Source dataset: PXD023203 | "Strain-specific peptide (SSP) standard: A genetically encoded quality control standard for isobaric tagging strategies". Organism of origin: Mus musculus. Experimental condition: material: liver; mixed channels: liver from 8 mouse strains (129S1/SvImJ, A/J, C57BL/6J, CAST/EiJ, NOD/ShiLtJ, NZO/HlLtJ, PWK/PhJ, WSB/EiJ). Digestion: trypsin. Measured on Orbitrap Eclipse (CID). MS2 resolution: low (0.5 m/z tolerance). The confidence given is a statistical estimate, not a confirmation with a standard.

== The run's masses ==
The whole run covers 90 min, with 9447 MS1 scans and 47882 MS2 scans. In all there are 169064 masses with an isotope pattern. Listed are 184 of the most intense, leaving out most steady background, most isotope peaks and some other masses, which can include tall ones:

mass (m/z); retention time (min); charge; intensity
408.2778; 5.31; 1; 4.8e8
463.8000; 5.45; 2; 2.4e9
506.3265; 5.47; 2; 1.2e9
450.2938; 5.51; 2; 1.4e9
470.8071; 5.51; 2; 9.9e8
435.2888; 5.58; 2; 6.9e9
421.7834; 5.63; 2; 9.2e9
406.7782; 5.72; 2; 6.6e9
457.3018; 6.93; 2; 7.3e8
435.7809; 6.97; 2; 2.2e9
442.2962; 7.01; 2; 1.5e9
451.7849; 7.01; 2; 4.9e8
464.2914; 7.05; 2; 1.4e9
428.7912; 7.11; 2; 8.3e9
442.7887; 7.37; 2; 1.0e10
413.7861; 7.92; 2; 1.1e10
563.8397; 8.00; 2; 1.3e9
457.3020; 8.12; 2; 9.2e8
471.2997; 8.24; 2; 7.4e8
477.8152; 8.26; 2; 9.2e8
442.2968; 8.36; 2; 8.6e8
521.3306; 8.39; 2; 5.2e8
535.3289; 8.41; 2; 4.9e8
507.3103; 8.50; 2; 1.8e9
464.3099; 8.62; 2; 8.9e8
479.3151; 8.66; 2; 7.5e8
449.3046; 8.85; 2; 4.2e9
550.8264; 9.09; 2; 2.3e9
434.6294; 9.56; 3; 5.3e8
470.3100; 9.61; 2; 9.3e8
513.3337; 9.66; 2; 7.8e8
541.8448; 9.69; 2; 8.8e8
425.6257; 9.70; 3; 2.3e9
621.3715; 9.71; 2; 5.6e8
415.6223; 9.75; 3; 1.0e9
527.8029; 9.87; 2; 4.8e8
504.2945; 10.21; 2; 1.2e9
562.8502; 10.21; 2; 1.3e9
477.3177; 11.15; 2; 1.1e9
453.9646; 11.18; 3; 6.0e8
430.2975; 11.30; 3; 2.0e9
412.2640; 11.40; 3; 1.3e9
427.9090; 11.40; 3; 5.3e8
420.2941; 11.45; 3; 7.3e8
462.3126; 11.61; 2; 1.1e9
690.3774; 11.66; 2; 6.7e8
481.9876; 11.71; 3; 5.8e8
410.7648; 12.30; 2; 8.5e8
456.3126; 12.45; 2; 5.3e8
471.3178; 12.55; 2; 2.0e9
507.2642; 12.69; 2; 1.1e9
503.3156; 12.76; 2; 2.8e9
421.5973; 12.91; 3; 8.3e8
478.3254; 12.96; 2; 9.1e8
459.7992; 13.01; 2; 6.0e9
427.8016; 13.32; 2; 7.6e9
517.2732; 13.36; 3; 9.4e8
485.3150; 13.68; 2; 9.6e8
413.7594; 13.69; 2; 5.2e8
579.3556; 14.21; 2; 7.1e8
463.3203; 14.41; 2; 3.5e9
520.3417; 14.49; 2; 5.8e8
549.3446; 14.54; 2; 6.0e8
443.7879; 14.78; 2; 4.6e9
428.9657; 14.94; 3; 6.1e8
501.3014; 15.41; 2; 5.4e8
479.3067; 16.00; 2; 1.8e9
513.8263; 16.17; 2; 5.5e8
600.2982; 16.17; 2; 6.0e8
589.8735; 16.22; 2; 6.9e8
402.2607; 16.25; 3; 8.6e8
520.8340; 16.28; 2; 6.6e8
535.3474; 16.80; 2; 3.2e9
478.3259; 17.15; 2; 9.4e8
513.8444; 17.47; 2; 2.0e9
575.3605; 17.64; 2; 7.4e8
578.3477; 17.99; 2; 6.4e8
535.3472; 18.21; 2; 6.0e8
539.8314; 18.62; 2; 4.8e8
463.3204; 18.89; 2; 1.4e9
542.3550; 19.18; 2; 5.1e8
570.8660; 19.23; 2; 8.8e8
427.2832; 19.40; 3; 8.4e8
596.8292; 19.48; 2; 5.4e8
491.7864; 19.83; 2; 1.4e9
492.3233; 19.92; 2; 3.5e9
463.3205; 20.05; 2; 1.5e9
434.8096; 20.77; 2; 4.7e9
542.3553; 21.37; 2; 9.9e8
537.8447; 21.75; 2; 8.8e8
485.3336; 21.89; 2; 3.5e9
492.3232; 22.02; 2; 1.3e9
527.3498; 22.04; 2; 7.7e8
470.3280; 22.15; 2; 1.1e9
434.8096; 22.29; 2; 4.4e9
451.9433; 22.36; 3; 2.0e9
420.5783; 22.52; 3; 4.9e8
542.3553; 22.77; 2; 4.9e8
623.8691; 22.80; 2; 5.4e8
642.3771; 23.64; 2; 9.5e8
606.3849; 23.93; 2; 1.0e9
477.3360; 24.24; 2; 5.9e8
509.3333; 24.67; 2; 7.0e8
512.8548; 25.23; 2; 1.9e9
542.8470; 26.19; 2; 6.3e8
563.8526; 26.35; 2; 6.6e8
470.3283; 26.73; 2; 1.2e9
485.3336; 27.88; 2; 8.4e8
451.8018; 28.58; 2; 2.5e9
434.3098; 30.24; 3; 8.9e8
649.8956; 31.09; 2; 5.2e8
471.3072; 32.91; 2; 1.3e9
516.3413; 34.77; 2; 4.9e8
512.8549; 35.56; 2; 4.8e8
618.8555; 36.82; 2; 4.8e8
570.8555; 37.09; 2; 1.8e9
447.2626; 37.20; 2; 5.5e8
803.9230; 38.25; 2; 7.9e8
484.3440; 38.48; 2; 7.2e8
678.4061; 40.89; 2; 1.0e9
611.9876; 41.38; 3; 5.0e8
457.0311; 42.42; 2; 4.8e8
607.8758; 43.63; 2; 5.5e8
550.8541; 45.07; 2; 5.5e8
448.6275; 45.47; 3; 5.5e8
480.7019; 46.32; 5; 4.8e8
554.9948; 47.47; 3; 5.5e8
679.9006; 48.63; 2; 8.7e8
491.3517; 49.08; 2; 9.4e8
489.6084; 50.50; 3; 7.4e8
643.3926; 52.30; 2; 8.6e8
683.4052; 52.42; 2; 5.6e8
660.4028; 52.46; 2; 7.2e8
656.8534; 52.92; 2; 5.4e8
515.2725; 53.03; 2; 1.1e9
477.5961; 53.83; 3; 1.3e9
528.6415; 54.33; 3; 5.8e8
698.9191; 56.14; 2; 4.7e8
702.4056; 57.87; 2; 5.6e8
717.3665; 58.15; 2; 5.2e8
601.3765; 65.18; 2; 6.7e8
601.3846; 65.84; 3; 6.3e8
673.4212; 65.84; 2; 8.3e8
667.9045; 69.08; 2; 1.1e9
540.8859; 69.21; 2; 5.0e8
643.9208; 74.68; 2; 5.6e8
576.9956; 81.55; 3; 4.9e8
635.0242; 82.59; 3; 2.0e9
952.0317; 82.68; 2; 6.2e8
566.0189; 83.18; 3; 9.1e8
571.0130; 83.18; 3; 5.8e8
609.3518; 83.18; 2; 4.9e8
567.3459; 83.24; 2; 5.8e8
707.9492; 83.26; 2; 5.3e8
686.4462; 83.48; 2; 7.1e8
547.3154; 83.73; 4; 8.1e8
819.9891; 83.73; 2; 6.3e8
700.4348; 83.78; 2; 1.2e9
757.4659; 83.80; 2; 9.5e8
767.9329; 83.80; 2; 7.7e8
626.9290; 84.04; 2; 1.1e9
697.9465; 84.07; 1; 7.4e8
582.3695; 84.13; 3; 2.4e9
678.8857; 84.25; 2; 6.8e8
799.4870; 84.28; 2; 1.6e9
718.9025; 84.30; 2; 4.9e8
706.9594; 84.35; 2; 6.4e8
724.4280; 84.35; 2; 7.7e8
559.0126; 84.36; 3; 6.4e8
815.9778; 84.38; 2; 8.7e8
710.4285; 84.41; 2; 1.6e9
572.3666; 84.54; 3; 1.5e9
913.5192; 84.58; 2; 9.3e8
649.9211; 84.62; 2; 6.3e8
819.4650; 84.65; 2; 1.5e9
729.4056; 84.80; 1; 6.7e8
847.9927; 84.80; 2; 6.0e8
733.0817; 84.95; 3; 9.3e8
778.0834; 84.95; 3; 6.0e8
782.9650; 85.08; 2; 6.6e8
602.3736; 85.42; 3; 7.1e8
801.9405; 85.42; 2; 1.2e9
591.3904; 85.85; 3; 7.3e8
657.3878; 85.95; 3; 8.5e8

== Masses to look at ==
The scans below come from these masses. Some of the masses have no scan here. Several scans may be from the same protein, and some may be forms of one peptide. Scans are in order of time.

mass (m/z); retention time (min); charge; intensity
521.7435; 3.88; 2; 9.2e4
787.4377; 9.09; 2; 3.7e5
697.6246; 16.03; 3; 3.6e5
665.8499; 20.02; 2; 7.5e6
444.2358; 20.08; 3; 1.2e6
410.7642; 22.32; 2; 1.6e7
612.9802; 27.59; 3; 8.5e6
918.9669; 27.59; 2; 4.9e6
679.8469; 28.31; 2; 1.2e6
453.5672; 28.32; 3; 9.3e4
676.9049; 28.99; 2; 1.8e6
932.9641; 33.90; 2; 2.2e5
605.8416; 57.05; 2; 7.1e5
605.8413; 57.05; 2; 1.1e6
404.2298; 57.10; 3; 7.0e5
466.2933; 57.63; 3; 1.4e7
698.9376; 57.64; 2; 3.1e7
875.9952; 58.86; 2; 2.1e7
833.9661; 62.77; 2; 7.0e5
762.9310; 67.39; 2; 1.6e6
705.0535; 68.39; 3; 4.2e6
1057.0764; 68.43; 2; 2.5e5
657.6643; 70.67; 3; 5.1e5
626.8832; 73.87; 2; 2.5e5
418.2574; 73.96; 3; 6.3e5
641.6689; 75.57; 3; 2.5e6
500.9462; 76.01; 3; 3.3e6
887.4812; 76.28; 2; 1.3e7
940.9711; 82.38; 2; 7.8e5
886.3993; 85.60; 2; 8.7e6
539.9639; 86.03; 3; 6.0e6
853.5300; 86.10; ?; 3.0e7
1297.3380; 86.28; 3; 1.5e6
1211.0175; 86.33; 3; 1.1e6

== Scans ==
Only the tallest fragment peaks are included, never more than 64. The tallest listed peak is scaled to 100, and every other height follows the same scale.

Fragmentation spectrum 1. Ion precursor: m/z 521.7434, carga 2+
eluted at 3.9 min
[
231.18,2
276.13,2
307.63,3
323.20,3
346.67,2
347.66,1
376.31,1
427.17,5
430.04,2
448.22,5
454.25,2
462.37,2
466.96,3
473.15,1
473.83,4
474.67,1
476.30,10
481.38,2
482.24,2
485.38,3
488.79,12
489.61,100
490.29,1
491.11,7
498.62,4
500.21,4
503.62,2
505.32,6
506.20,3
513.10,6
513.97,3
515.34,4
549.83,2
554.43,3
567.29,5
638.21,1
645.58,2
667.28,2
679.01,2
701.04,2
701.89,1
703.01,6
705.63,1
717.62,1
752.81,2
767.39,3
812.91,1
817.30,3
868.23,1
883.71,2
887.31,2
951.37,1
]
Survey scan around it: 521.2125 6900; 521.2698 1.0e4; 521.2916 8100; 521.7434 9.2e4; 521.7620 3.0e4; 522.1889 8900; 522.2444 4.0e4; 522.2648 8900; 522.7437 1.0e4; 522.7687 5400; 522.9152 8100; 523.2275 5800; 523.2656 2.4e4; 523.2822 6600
Putative IDs: no reliable match

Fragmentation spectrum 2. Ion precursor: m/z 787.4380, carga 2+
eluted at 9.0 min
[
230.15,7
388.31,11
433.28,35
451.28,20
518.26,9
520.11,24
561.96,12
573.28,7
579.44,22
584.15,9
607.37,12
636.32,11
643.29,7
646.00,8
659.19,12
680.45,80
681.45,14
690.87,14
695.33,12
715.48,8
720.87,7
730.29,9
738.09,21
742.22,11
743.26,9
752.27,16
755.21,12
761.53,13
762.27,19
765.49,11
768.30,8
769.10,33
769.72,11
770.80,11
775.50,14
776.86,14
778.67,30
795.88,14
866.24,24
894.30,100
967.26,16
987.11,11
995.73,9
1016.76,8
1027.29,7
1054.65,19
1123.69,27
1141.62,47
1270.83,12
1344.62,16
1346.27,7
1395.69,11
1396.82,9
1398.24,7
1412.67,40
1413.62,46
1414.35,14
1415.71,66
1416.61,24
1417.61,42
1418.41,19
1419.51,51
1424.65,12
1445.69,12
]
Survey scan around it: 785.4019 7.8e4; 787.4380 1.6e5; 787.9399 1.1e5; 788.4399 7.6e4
Putative IDs:
  [TMTpro]-QSSTADTQK[TMTpro] | 99%
What each peak is: {"b1": 433.28, "y1": 451.28, "b2": 520.11, "y2 or a3": 579.44, "b3": 607.37, "y3": 680.45, "y3 isotope": 681.45, "b5-H2O": 761.53, "b5-NH3": 762.27, "p-H2O^2": 778.67, "b6": 894.30, "y7": 1054.65, "b8 or y8-H2O": 1123.69, "y8": 1141.62}

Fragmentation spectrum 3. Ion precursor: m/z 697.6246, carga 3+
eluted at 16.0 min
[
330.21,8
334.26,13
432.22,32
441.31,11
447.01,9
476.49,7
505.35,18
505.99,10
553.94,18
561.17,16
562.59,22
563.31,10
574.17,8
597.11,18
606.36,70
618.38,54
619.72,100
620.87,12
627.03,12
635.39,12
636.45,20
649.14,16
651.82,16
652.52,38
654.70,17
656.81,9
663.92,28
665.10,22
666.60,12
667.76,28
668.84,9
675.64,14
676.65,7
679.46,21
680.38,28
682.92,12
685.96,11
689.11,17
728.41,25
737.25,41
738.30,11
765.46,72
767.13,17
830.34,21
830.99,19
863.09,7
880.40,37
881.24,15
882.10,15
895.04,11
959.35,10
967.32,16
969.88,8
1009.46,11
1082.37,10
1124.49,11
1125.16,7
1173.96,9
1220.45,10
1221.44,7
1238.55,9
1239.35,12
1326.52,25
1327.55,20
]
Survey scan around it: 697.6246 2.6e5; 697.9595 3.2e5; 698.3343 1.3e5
Putative IDs:
  [TMTpro]-SDEEDEDSDFGEEQR | 99%
What each peak is: {"y3": 432.22, "b7-H2O^2": 553.94, "y4": 561.17, "y10^2 or b8^2": 606.36, "y5": 618.38, "b3": 636.45, "y11^2 or b9^2": 663.92, "y12^2 or b10-H2O^2": 728.41, "b10^2": 737.25, "y6 or b4": 765.46, "b12^2": 830.34, "y7 or b5": 880.40, "b13^2": 895.04, "b14^2": 959.35, "y8": 967.32, "b6": 1009.46, "y9": 1082.37, "b7": 1124.49, "y11 or b9": 1326.52}

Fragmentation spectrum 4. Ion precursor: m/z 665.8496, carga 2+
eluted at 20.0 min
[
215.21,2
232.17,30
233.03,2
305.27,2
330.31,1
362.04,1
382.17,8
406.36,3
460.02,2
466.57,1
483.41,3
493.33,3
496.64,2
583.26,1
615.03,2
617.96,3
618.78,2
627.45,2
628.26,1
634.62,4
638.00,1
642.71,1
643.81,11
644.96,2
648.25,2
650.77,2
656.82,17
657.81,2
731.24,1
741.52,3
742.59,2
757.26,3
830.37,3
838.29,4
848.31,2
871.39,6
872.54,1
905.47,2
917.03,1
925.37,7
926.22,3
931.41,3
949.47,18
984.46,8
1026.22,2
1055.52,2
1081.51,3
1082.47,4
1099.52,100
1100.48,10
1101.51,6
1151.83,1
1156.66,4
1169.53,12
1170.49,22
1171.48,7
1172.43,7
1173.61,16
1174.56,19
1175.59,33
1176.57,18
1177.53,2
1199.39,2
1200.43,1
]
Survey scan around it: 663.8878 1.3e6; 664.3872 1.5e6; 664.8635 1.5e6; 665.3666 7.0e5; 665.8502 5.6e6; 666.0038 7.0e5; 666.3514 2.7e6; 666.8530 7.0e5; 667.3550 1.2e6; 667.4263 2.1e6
Putative IDs:
  [TMTpro]-TSYTNLDGR | 99%
What each peak is: {"y2": 232.17, "b1": 406.36, "b2": 493.33, "p-H2O^2": 656.82, "b4": 757.26, "y7": 838.29, "b5": 871.39, "b5 isotope": 872.54, "y8": 925.37, "y8 isotope": 926.22, "b6": 984.46, "b7-H2O": 1081.51, "b7-NH3": 1082.47, "b7": 1099.52, "b7 isotope": 1100.48, "b8": 1156.66}

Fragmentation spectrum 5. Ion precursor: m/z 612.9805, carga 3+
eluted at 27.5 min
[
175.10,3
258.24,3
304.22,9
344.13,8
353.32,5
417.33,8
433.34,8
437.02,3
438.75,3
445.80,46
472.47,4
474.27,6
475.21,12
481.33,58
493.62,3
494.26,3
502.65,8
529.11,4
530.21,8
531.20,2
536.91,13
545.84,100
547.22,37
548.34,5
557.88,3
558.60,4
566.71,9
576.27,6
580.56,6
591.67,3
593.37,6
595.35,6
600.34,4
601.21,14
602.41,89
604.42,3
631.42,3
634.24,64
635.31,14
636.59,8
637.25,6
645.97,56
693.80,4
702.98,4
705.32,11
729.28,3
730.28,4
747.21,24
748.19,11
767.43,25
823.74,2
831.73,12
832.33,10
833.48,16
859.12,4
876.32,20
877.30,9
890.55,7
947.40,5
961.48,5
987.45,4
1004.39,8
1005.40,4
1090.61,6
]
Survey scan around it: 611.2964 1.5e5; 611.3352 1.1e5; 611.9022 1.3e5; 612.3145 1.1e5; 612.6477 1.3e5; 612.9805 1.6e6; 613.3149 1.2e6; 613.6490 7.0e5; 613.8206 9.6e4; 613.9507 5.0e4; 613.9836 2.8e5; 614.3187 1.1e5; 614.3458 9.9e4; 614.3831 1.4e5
Putative IDs:
  [TMTpro]-AVTEQGAELSNEER | 99%
What each peak is: {"y1": 175.10, "y2": 304.22, "b5^2": 417.33, "y7^2": 438.75, "b6^2": 445.80, "y8^2": 474.27, "b2": 475.21, "b7^2": 481.33, "y9^2": 502.65, "y4-H2O": 529.11, "y4-NH3": 530.21, "y4-NH3 isotope": 531.20, "b8-H2O^2": 536.91, "b8^2": 545.84, "y4": 547.22, "y10^2": 566.71, "b3": 576.27, "b9^2": 602.41, "y11^2": 631.42, "y5": 634.24, "y5 isotope": 635.31, "b10^2": 645.97, "b11-H2O^2": 693.80, "b11^2": 702.98, "b4": 705.32, "y6-H2O": 729.28, "y6-NH3": 730.28, "y6": 747.21, "y6 isotope": 748.19, "b12^2": 767.43, "b13^2": 831.73, "b5": 833.48, "y7": 876.32, "y7 isotope": 877.30, "b6": 890.55, "y8": 947.40, "b7": 961.48, "y9": 1004.39, "y9 isotope": 1005.40, "b8": 1090.61}

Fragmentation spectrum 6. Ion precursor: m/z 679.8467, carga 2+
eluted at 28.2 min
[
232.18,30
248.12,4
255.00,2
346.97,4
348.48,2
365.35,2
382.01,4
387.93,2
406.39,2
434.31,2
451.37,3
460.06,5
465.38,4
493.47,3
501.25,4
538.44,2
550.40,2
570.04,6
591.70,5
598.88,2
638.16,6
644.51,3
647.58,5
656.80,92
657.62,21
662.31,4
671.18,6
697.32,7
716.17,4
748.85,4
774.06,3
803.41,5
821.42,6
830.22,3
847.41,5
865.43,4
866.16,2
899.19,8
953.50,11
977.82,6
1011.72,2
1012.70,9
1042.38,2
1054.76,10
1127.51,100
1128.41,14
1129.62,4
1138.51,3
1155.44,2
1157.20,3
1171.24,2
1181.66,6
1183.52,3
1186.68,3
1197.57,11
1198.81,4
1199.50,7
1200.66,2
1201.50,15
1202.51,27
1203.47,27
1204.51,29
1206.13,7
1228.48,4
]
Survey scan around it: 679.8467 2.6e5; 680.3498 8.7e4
Relative to scan 4, the neutral mass is about 27.99 Da heavier. Recurring here: that scan's b1, b2 and y2. Moved by the same mass: scan 4's b5 to 899.19, b6 to 1012.70, b7 to 1127.51, y8 to 953.50.
Putative IDs:
  [TMTpro]-TSYT[Formyl]NLDGR | 85%
  something else | 15%
What each peak is: {"y2": 232.18, "b1": 406.39, "a2": 465.38, "b2": 493.47, "b5": 899.19, "y8": 953.50, "b6": 1012.70, "b7": 1127.51, "b7 isotope": 1128.41}

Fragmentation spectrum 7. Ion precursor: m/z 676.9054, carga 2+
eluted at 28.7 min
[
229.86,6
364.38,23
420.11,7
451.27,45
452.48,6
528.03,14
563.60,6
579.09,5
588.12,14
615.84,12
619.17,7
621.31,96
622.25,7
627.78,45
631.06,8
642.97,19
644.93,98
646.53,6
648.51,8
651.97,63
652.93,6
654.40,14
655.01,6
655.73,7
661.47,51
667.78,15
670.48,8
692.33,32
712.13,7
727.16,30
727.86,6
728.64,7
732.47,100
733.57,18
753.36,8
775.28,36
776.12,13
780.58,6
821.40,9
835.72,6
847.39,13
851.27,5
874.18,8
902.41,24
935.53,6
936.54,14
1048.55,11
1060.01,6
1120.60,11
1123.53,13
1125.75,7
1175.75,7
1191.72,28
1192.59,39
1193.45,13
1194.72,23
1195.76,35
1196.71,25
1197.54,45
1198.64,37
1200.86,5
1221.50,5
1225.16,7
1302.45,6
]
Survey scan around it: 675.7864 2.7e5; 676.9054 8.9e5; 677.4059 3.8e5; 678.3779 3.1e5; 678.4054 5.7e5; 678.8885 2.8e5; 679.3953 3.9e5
Putative IDs:
  [TMTpro]-GGSDAPLK[TMTpro] | 70%
  [TMTpro]-DSNAPLK[TMTpro] | 20%
What each peak is for the leading candidate: {"y1": 451.27, "b4": 621.31, "b4 isotope": 622.25, "y3": 661.47, "p-H2O^2": 667.78, "b5": 692.33, "y4": 732.47, "y4 isotope": 733.57, "y5": 847.39, "b7": 902.41}

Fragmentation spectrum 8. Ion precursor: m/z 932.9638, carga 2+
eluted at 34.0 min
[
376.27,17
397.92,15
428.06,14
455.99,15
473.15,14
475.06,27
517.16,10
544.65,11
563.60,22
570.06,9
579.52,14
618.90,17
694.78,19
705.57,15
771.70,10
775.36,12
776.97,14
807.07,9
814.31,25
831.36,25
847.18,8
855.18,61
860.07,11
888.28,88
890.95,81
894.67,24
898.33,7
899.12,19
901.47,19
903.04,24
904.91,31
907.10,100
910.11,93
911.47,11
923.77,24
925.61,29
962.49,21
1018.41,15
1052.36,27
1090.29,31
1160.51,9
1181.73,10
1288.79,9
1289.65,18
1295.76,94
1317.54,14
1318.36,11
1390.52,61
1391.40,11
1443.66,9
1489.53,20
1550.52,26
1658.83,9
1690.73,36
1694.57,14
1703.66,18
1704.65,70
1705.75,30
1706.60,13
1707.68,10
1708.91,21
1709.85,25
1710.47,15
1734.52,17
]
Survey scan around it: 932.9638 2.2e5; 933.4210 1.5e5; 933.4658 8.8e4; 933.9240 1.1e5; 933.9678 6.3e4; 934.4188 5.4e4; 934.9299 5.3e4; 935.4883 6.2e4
Against scan 5, the neutral mass is about 27.99 Da heavier. Recurring here: that scan's b2, b4 and b8. Moved by the same mass: scan 5's y6 to 775.36.
Putative IDs:
  [TMTpro]-AVTEQGAELS[Formyl]NEER | 85%
  something else | 15%
What each peak is: {"b1": 376.27, "b2": 475.06, "b4": 705.57, "y6": 775.36, "p-H2O^2": 923.77, "b8": 1090.29, "y10": 1160.51, "y11": 1289.65, "y12": 1390.52, "y12 isotope": 1391.40, "y13": 1489.53, "b13": 1690.73}

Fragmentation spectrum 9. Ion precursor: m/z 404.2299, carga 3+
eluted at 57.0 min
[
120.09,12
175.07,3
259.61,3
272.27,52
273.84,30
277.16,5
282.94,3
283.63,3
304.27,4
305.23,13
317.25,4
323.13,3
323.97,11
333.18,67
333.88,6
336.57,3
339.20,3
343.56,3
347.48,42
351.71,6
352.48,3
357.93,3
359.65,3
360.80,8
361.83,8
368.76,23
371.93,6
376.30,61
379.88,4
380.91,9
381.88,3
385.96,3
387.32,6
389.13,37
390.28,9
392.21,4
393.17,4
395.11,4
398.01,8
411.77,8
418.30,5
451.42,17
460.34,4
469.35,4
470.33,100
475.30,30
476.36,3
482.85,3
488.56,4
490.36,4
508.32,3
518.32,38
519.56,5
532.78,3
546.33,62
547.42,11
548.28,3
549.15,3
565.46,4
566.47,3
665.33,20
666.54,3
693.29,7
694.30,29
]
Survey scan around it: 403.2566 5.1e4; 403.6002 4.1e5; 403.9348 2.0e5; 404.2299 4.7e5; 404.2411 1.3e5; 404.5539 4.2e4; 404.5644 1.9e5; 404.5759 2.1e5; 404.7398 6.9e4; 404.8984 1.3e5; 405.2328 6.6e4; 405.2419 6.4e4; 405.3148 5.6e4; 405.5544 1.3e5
Putative IDs:
  [TMTpro]-GIAFEDVR | 99%
What each peak is: {"F immonium": 120.09, "y1": 175.07, "b3^2 or y2": 273.84, "y5^2": 333.18, "b4^2": 347.48, "y6^2": 368.76, "y3": 389.13, "y3 isotope": 390.28, "b5^2": 411.77, "b2": 475.30, "b2 isotope": 476.36, "a3 or y4": 518.32, "b3": 546.33, "b3 isotope": 547.42, "y5": 665.33, "b4": 693.29}

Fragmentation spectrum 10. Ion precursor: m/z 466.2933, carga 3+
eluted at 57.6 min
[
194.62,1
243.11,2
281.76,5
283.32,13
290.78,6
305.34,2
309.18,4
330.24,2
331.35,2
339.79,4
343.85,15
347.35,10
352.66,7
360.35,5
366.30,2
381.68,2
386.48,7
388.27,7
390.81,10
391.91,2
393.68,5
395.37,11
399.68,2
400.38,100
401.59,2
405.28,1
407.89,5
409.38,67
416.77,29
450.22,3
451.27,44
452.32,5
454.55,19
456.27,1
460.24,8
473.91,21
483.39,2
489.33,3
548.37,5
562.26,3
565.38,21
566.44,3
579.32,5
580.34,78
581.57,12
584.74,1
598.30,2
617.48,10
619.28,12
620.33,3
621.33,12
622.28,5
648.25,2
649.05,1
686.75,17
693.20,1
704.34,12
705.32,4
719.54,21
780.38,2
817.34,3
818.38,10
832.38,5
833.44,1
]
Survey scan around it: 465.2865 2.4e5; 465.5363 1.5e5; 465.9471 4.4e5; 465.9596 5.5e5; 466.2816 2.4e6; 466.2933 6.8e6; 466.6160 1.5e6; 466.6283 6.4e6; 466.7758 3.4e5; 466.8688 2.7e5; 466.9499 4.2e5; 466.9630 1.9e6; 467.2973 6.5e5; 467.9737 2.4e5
Putative IDs:
  [TMTpro]-ALQSIEK[TMTpro] | 99%
What each peak is: {"y2^2": 290.78, "b4-H2O^2": 343.85, "y3^2": 347.35, "b4^2": 352.66, "y4^2": 390.81, "b5-H2O^2": 400.38, "b5^2": 409.38, "y1": 451.27, "y1 isotope": 452.32, "y5^2": 454.55, "p-H2O^3": 460.24, "b6^2": 473.91, "b2": 489.33, "y2-H2O": 562.26, "y2": 580.34, "b3": 617.48, "b4": 704.34, "b4 isotope": 705.32, "b5": 817.34}

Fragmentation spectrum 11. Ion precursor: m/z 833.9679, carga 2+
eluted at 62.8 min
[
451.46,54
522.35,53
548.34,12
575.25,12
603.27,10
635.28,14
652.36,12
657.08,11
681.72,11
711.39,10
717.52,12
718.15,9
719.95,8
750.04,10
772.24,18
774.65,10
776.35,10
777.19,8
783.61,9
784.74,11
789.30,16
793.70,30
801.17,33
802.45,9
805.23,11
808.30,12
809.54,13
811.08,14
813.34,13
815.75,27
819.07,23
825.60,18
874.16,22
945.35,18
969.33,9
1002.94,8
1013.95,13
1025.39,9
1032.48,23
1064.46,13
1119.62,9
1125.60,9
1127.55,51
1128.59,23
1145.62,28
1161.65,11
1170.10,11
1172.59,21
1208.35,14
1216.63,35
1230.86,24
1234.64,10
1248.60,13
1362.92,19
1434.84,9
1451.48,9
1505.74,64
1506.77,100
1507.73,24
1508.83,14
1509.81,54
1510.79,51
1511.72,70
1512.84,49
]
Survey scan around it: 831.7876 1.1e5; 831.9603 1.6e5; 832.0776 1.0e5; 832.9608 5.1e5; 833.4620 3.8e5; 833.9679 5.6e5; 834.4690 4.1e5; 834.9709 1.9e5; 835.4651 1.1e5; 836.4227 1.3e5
Putative IDs:
  [TMTpro]-NT[Formyl]YYASIAK[TMTpro] | 90%
What each peak is: {"y1": 451.46, "y2": 522.35, "b2": 548.34, "y3": 635.28, "b3": 711.39, "y5": 793.70, "b5": 945.35, "b6": 1032.48, "y7": 1119.62, "b7-H2O": 1127.55, "b7": 1145.62, "b8": 1216.63, "y8": 1248.60}

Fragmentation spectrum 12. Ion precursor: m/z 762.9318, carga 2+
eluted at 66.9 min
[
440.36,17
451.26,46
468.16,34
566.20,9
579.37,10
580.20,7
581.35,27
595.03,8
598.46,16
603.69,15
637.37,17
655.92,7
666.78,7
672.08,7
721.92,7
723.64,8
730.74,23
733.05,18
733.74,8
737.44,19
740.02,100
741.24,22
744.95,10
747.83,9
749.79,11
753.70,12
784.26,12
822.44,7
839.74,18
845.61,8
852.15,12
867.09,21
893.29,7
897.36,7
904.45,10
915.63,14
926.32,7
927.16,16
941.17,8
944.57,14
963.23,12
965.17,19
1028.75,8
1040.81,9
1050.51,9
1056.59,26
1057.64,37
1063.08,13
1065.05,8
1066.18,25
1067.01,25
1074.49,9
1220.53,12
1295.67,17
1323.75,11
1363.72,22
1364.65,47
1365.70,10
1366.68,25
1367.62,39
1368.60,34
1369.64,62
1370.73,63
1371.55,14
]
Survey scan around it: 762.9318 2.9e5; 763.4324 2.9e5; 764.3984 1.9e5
Putative IDs:
  [TMTpro]-YIS[Formyl]GSSFK[TMTpro] | 55%
  [TMTpro]-YISGS[Formyl]SFK[TMTpro] | 25%
  something else | 20%
What each peak is for the leading candidate: {"a1": 440.36, "y1": 451.26, "b1": 468.16, "b2": 581.35, "y2": 598.46, "b5-H2O": 822.44, "y6-H2O": 926.32, "y6": 944.57, "b7-H2O": 1056.59, "y7": 1057.64, "b7": 1074.49}

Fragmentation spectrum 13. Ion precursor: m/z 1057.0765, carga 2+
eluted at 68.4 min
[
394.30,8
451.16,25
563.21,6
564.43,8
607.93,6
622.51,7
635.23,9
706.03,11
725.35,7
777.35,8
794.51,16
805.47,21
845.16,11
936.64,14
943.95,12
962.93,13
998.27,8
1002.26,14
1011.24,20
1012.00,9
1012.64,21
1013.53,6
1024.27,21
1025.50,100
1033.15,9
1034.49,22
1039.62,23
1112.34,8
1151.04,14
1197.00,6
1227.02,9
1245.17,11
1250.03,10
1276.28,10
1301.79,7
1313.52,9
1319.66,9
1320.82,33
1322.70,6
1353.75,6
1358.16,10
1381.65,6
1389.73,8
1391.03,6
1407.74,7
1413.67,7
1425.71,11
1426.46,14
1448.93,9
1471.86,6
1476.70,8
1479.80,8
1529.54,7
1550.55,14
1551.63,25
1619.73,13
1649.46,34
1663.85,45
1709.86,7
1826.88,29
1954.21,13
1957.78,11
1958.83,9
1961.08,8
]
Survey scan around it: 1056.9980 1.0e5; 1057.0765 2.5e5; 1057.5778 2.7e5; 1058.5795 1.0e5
Putative IDs:
  [TMTpro]-C[Carbamidomethyl]VTEPSAGSDVAAIK[TMTpro] | 85%
  something else | 15%
What each peak is: {"y1": 451.16, "y3": 635.23, "y12^2": 725.35, "b4": 794.51, "y5": 805.47, "y11-H2O": 1301.79, "y11": 1319.66, "b11-H2O": 1389.73, "b11": 1407.74, "y12": 1448.93}

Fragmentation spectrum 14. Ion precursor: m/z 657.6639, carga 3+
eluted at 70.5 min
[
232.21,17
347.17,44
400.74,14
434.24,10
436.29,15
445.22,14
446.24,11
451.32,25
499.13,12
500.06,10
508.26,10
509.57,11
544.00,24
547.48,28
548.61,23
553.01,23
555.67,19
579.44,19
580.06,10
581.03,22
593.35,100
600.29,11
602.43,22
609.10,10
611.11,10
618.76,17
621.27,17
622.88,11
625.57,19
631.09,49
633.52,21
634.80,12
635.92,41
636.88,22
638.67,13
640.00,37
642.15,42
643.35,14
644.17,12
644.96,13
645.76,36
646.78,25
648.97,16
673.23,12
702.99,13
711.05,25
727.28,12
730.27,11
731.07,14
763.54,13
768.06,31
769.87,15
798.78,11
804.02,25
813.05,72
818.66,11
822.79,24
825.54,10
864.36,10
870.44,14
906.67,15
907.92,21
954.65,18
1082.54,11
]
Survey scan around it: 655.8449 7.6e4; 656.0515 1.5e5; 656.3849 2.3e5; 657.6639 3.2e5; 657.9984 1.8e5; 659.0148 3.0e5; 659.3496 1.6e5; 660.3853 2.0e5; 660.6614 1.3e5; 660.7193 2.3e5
Putative IDs:
  [TMTpro]-EILGTAQSVGC[Trioxidation]NVDGR | 85%
  something else | 15%
What each peak is: {"y2": 232.21, "y3": 347.17, "b1 or y8^2": 434.24, "b8^2": 553.01, "b9-H2O^2": 593.35, "b9^2": 602.43, "b10^2": 631.09, "y6": 711.05, "b12^2": 763.54, "y7": 768.06, "b13^2": 813.05, "b14^2": 870.44, "y10": 1082.54}

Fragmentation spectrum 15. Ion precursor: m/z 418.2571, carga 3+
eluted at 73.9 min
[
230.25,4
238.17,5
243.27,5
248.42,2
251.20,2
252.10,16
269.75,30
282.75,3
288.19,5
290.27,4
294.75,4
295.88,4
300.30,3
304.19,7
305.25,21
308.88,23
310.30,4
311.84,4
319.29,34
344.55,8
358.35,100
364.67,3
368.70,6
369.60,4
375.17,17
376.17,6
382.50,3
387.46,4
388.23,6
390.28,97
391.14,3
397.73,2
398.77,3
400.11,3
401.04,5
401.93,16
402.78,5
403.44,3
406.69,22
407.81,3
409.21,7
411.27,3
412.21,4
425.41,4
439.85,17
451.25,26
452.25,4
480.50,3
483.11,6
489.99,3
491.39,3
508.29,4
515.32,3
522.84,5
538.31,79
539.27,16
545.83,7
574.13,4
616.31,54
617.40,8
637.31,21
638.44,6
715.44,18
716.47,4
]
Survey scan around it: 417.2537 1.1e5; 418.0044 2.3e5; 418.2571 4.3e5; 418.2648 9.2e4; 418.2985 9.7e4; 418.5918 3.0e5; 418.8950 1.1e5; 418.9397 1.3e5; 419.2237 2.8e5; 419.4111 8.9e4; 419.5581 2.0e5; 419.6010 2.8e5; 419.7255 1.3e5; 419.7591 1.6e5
Putative IDs:
  [TMTpro]-TPLVYSLR | 99%
What each peak is: {"b2^2": 252.10, "y4^2": 269.75, "y2": 288.19, "b3^2": 308.88, "y5^2": 319.29, "b4^2": 358.35, "y3": 375.17, "y3 isotope": 376.17, "b5^2": 439.85, "y4": 538.31, "y4 isotope": 539.27, "b3": 616.31, "b3 isotope": 617.40, "y5": 637.31, "y5 isotope": 638.44, "b4": 715.44, "b4 isotope": 716.47}

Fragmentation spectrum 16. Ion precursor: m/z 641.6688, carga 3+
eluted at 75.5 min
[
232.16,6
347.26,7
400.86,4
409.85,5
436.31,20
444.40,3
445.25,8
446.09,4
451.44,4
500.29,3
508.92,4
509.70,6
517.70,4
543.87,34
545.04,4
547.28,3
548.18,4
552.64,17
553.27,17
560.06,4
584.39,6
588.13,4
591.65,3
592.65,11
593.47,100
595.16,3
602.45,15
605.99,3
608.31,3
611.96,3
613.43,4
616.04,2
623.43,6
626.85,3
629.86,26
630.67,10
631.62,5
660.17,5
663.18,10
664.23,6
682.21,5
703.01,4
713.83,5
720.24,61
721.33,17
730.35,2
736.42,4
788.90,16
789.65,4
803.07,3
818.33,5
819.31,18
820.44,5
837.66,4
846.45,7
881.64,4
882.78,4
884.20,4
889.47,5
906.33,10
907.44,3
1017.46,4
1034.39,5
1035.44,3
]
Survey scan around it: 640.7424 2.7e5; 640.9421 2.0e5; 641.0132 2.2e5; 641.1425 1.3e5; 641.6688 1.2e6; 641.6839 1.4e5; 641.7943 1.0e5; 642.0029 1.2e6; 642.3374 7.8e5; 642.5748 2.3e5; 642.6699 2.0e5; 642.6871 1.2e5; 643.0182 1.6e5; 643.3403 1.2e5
Relative to scan 14, this peptide measures about 47.99 Da lighter. Shared peaks include that scan's b8^2, b9^2 and y2. Shifted by that mass, divided by the ion's charge: that scan's b13^2 to 788.90, y6 to 663.18, y7 to 720.24, y10 to 1034.39.
Putative IDs:
  [TMTpro]-EILGTAQSVGCNVDGR | 99%
What each peak is: {"y2": 232.16, "y10^2": 517.70, "b8-H2O^2": 543.87, "b2": 547.28, "b8^2": 552.64, "b9-H2O^2": 593.47, "b9^2": 602.45, "y6": 663.18, "y7": 720.24, "y7 isotope": 721.33, "b13^2": 788.90, "y8": 819.31, "y8 isotope": 820.44, "b6": 889.47, "y9": 906.33, "y9 isotope": 907.44, "y10": 1034.39, "y10 isotope": 1035.44}

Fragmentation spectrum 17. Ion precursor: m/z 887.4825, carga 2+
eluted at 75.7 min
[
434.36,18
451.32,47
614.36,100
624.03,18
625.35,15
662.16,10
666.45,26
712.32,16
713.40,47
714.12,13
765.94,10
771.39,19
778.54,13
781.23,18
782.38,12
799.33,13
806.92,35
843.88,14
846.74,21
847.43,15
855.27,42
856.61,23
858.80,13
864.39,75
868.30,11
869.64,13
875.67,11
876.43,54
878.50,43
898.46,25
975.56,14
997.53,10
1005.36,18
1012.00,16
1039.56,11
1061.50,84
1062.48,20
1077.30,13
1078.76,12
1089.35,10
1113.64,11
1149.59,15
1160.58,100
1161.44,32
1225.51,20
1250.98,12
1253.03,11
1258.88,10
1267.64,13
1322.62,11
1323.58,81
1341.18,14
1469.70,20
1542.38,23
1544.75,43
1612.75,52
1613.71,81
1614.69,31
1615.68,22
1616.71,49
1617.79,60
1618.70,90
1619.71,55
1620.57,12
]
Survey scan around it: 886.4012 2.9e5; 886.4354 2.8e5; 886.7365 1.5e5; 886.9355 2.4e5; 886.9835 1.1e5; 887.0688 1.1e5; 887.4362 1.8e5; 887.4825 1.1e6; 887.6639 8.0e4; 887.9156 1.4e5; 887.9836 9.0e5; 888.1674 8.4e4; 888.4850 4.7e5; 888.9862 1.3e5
Putative IDs:
  [TMTpro]-ES[Formyl]YSVYVYK[TMTpro] | 85%
  something else | 15%
What each peak is: {"b1 or y1-NH3": 434.36, "y1": 451.32, "y2": 614.36, "b3": 712.32, "y3": 713.40, "a4": 771.39, "b4": 799.33, "y4": 876.43, "p-H2O^2": 878.50, "b5": 898.46, "y5": 975.56, "b6": 1061.50, "b6 isotope": 1062.48, "b7": 1160.58, "b7 isotope": 1161.44, "b8": 1323.58}

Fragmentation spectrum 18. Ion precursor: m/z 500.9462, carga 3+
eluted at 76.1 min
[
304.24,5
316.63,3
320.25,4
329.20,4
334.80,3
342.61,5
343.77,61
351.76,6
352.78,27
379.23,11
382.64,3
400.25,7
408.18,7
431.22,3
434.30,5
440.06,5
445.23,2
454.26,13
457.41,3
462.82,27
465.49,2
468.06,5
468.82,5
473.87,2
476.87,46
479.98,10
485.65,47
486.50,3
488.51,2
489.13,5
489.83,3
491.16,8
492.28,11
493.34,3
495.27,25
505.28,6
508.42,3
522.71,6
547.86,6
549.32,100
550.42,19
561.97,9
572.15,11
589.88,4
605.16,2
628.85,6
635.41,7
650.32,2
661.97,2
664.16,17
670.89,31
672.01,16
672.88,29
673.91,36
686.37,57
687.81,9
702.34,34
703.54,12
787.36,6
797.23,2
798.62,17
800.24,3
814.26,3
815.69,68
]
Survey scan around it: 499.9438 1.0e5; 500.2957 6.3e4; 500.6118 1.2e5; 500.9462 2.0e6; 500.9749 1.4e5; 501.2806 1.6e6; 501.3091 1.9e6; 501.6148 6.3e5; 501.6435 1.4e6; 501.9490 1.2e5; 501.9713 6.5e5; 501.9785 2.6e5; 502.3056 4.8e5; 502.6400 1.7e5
Putative IDs:
  [TMTpro]-T[Formyl]GPNLHGLFGR | 90%
What each peak is: {"y6^2": 343.77, "y3": 379.23, "y7^2": 400.25, "b1": 434.30, "b6^2": 476.87, "b2": 491.16, "y4": 492.28, "y4 isotope": 493.34, "p-H2O^3": 495.27, "y5": 549.32, "y5 isotope": 550.42, "b8^2": 561.97, "b10^2": 664.16, "y6": 686.37, "b4": 702.34, "b4 isotope": 703.54}

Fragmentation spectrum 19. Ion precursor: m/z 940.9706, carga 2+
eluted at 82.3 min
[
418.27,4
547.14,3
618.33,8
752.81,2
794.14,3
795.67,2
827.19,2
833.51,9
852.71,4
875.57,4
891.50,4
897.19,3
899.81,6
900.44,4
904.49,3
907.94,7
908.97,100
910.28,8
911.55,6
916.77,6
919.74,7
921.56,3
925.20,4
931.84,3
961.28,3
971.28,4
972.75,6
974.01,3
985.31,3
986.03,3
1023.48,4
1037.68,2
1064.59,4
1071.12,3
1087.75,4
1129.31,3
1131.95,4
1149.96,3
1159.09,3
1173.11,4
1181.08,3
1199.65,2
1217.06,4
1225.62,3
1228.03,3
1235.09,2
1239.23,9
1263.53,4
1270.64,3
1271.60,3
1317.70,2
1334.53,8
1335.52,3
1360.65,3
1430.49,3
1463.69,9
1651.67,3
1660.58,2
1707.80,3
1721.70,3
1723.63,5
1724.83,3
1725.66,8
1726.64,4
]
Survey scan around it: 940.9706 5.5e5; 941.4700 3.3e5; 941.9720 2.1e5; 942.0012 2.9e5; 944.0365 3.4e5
Putative IDs:
  [TMTpro]-LEAPC[Carbamidomethyl]QQWM[Oxidation]ELR | 90%
What each peak is: {"b1": 418.27, "b3": 618.33, "b5": 875.57, "y9": 1263.53, "b8": 1317.70, "y10": 1334.53, "y10 isotope": 1335.52, "y11": 1463.69}

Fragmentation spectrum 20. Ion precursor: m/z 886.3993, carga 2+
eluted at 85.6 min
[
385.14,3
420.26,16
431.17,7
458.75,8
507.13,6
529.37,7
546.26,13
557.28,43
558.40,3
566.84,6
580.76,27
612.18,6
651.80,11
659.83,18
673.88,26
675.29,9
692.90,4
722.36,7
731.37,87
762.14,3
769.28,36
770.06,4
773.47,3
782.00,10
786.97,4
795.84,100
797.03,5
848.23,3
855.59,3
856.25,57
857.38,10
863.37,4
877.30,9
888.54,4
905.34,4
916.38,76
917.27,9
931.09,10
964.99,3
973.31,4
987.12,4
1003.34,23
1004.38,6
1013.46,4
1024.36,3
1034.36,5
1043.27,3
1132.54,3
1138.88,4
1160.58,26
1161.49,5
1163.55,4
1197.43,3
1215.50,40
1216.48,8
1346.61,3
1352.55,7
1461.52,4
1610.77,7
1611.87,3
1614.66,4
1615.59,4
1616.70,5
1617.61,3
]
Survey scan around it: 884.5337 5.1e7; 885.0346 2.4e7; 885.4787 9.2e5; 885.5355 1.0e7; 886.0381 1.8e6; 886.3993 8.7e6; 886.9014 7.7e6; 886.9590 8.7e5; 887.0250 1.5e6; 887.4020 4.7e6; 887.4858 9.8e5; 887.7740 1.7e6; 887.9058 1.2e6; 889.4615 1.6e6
Putative IDs:
  [TMTpro]-DHPDFPFWDEY | 99%
What each peak is: {"b1": 420.26, "b5^2": 458.75, "a2": 529.37, "b2": 557.28, "b2 isotope": 558.40, "b7^2": 580.76, "y4": 612.18, "b8^2": 673.88, "b9^2": 731.37, "b4": 769.28, "b10^2": 795.84, "y6": 856.25, "y6 isotope": 857.38, "p-H2O^2": 877.30, "b5": 916.38, "b5 isotope": 917.27, "y7": 1003.34, "y7 isotope": 1004.38, "b6": 1013.46, "a7": 1132.54, "b7": 1160.58, "b7 isotope": 1161.49, "y9-H2O": 1197.43, "y9": 1215.50, "y9 isotope": 1216.48, "b8": 1346.61, "y10": 1352.55, "b9": 1461.52}

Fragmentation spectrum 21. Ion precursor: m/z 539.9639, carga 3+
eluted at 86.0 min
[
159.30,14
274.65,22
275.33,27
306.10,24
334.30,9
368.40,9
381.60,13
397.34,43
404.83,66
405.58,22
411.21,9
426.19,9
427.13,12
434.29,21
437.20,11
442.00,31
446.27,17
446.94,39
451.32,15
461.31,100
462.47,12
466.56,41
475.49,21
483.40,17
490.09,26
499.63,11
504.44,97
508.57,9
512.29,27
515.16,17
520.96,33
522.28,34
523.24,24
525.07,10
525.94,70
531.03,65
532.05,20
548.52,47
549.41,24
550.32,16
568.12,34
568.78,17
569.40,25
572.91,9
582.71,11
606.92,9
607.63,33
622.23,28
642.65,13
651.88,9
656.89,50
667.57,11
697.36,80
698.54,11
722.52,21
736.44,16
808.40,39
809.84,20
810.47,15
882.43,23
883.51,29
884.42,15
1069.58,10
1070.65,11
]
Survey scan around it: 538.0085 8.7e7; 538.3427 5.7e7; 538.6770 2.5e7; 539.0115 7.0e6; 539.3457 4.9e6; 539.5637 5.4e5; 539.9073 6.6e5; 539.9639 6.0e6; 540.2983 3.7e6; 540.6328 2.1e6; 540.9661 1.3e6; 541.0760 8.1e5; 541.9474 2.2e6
Putative IDs:
  [TMTpro]-AVFWIEYVMR | 99%
What each peak is: {"y2": 306.10, "b5^2": 461.31, "b6^2": 525.94, "y4": 568.12, "b7^2": 607.63, "b3": 622.23, "b8^2": 656.89, "y5": 697.36, "y5 isotope": 698.54, "b9^2": 722.52, "b4": 808.40, "y6": 810.47}

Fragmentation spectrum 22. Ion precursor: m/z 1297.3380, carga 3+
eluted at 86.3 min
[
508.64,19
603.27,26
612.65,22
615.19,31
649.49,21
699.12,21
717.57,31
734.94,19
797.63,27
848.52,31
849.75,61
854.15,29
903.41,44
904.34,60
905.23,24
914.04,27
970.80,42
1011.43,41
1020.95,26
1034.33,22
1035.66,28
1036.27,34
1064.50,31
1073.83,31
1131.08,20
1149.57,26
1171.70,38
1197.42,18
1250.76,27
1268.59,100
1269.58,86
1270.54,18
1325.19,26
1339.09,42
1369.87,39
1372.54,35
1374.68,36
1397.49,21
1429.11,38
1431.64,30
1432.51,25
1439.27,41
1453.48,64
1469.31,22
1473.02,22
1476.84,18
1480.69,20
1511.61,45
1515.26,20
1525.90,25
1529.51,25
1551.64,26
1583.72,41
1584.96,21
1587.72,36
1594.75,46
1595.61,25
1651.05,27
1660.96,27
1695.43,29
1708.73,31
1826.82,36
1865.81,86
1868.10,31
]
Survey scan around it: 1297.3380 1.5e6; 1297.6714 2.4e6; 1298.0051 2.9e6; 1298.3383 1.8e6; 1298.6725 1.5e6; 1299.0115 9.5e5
Putative IDs:
  [TMTpro]-AIIDMYTEGVADLEIMILYYPHMPPEEK[TMTpro] | 90%
What each peak is: {"b11^2": 734.94, "b5": 848.52, "y5": 903.41, "b14-H2O^2": 904.34, "b6": 1011.43, "b16^2": 1035.66, "y7": 1171.70, "y8": 1268.59, "y8 isotope": 1269.58, "y20^2": 1325.19, "b22^2": 1429.11, "y9": 1431.64, "y9 isotope": 1432.51, "b12": 1583.72, "y24^2": 1587.72, "y10": 1594.75, "y10 isotope": 1595.61}

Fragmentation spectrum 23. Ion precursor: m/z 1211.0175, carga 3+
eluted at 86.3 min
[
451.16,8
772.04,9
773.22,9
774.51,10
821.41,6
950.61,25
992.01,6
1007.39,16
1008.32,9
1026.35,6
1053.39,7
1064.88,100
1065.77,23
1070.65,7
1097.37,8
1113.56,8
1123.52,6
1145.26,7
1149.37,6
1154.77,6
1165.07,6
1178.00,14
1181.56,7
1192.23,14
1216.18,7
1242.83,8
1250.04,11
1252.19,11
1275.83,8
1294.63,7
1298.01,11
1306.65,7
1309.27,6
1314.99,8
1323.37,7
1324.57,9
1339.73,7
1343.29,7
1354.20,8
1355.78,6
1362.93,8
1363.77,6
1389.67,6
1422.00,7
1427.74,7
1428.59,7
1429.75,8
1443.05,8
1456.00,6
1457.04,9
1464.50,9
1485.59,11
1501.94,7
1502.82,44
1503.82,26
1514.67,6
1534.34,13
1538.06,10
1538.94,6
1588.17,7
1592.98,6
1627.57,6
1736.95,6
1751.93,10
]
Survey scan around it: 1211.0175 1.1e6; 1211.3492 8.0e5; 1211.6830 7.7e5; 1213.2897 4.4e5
Putative IDs:
  [TMTpro]-ADIALVELLYHVEELDPGVVDNFPLLK[TMTpro] isolated at M+1 | 95%
What each peak is: {"y1": 451.16, "b11^2": 772.04, "y4": 774.51, "b12^2": 821.41, "b14^2": 950.61, "b15^2": 1007.39, "b16^2": 1064.88, "b9": 1242.83, "b21^2": 1298.01, "y22^2": 1422.00, "y11": 1502.82, "y11 isotope": 1503.82}

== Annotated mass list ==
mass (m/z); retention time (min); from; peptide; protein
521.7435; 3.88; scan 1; unassigned; -
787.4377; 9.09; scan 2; [TMTpro]-QSSTADTQK[TMTpro]; Numa1
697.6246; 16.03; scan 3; [TMTpro]-SDEEDEDSDFGEEQR; Gpam
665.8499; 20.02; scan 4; [TMTpro]-TSYTNLDGR; Urah
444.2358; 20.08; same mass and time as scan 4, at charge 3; [TMTpro]-TSYTNLDGR; Urah
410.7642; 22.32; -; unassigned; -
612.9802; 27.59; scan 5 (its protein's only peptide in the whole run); [TMTpro]-AVTEQGAELSNEER; Ywhaq (rests on one peptide)
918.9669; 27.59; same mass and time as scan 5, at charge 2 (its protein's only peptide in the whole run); [TMTpro]-AVTEQGAELSNEER; Ywhaq (rests on one peptide)
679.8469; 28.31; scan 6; [TMTpro]-TSYT[Formyl]NLDGR; Urah
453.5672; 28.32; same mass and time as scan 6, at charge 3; [TMTpro]-TSYT[Formyl]NLDGR; Urah
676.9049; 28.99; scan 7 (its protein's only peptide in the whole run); [TMTpro]-GGSDAPLK[TMTpro] (uncertain); Idnk, if the peptide is right (rests on one peptide)
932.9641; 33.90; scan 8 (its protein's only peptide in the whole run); [TMTpro]-AVTEQGAELS[Formyl]NEER; Ywhaq (rests on one peptide)
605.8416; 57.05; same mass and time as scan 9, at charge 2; [TMTpro]-GIAFEDVR; Acadm
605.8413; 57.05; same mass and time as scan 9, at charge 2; [TMTpro]-GIAFEDVR; Acadm
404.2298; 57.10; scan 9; [TMTpro]-GIAFEDVR; Acadm
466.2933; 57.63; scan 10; [TMTpro]-ALQSIEK[TMTpro]; Tmem205
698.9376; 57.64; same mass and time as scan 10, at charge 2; [TMTpro]-ALQSIEK[TMTpro]; Tmem205
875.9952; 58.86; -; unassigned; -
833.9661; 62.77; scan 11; [TMTpro]-NT[Formyl]YYASIAK[TMTpro]; Acadm
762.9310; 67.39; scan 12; [TMTpro]-YIS[Formyl]GSSFK[TMTpro] (site uncertain); Akr1c6
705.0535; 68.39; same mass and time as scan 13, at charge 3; [TMTpro]-C[Carbamidomethyl]VTEPSAGSDVAAIK[TMTpro]; Acadm
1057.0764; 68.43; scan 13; [TMTpro]-C[Carbamidomethyl]VTEPSAGSDVAAIK[TMTpro]; Acadm
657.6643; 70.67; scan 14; [TMTpro]-EILGTAQSVGC[Trioxidation]NVDGR; Rpl12
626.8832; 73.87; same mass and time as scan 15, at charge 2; [TMTpro]-TPLVYSLR; Ugt2b1
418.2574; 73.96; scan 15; [TMTpro]-TPLVYSLR; Ugt2b1
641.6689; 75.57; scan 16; [TMTpro]-EILGTAQSVGCNVDGR; Rpl12
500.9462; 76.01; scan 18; [TMTpro]-T[Formyl]GPNLHGLFGR; Cycs
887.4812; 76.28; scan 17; [TMTpro]-ES[Formyl]YSVYVYK[TMTpro]; H2bc4 (or a close relative)
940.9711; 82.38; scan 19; [TMTpro]-LEAPC[Carbamidomethyl]QQWM[Oxidation]ELR; Urah
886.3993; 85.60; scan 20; [TMTpro]-DHPDFPFWDEY; Akr1c6
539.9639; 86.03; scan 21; [TMTpro]-AVFWIEYVMR; Ugt2b1
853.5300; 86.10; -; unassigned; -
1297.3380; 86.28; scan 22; [TMTpro]-AIIDMYTEGVADLEIMILYYPHMPPEEK[TMTpro]; Gsta3
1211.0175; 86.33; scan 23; [TMTpro]-ADIALVELLYHVEELDPGVVDNFPLLK[TMTpro] isolated at M+1; Gsta3

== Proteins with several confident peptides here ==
- Scans 4, 6 and 19: 2 peptides of 5-hydroxyisourate hydrolase (Urah, Q9CRB3). These scans cover residues 31-51 of its 118 residues.
- Scans 9, 11 and 13: 3 peptides of Medium-chain specific acyl-CoA dehydrogenase, mitochondrial (Acadm, P45952). These scans cover residues 159-173, 249-256 and 350-358 of its 421 residues.
- Scans 12 and 20: 2 peptides of Estradiol 17 beta-dehydrogenase 5 (Akr1c6, P70694). These scans cover residues 305-323 of its 323 residues.
- Scans 15 and 21: 2 peptides of UDP-glucuronosyltransferase (Ugt2b1, Q8R084). These scans cover residues 167-174 and 461-470 of its 529 residues.
- Scans 22 and 23: 2 peptides of Glutathione S-transferase A3 (Gsta3, P30115). These scans cover residues 90-117 and 156-182 of its 221 residues.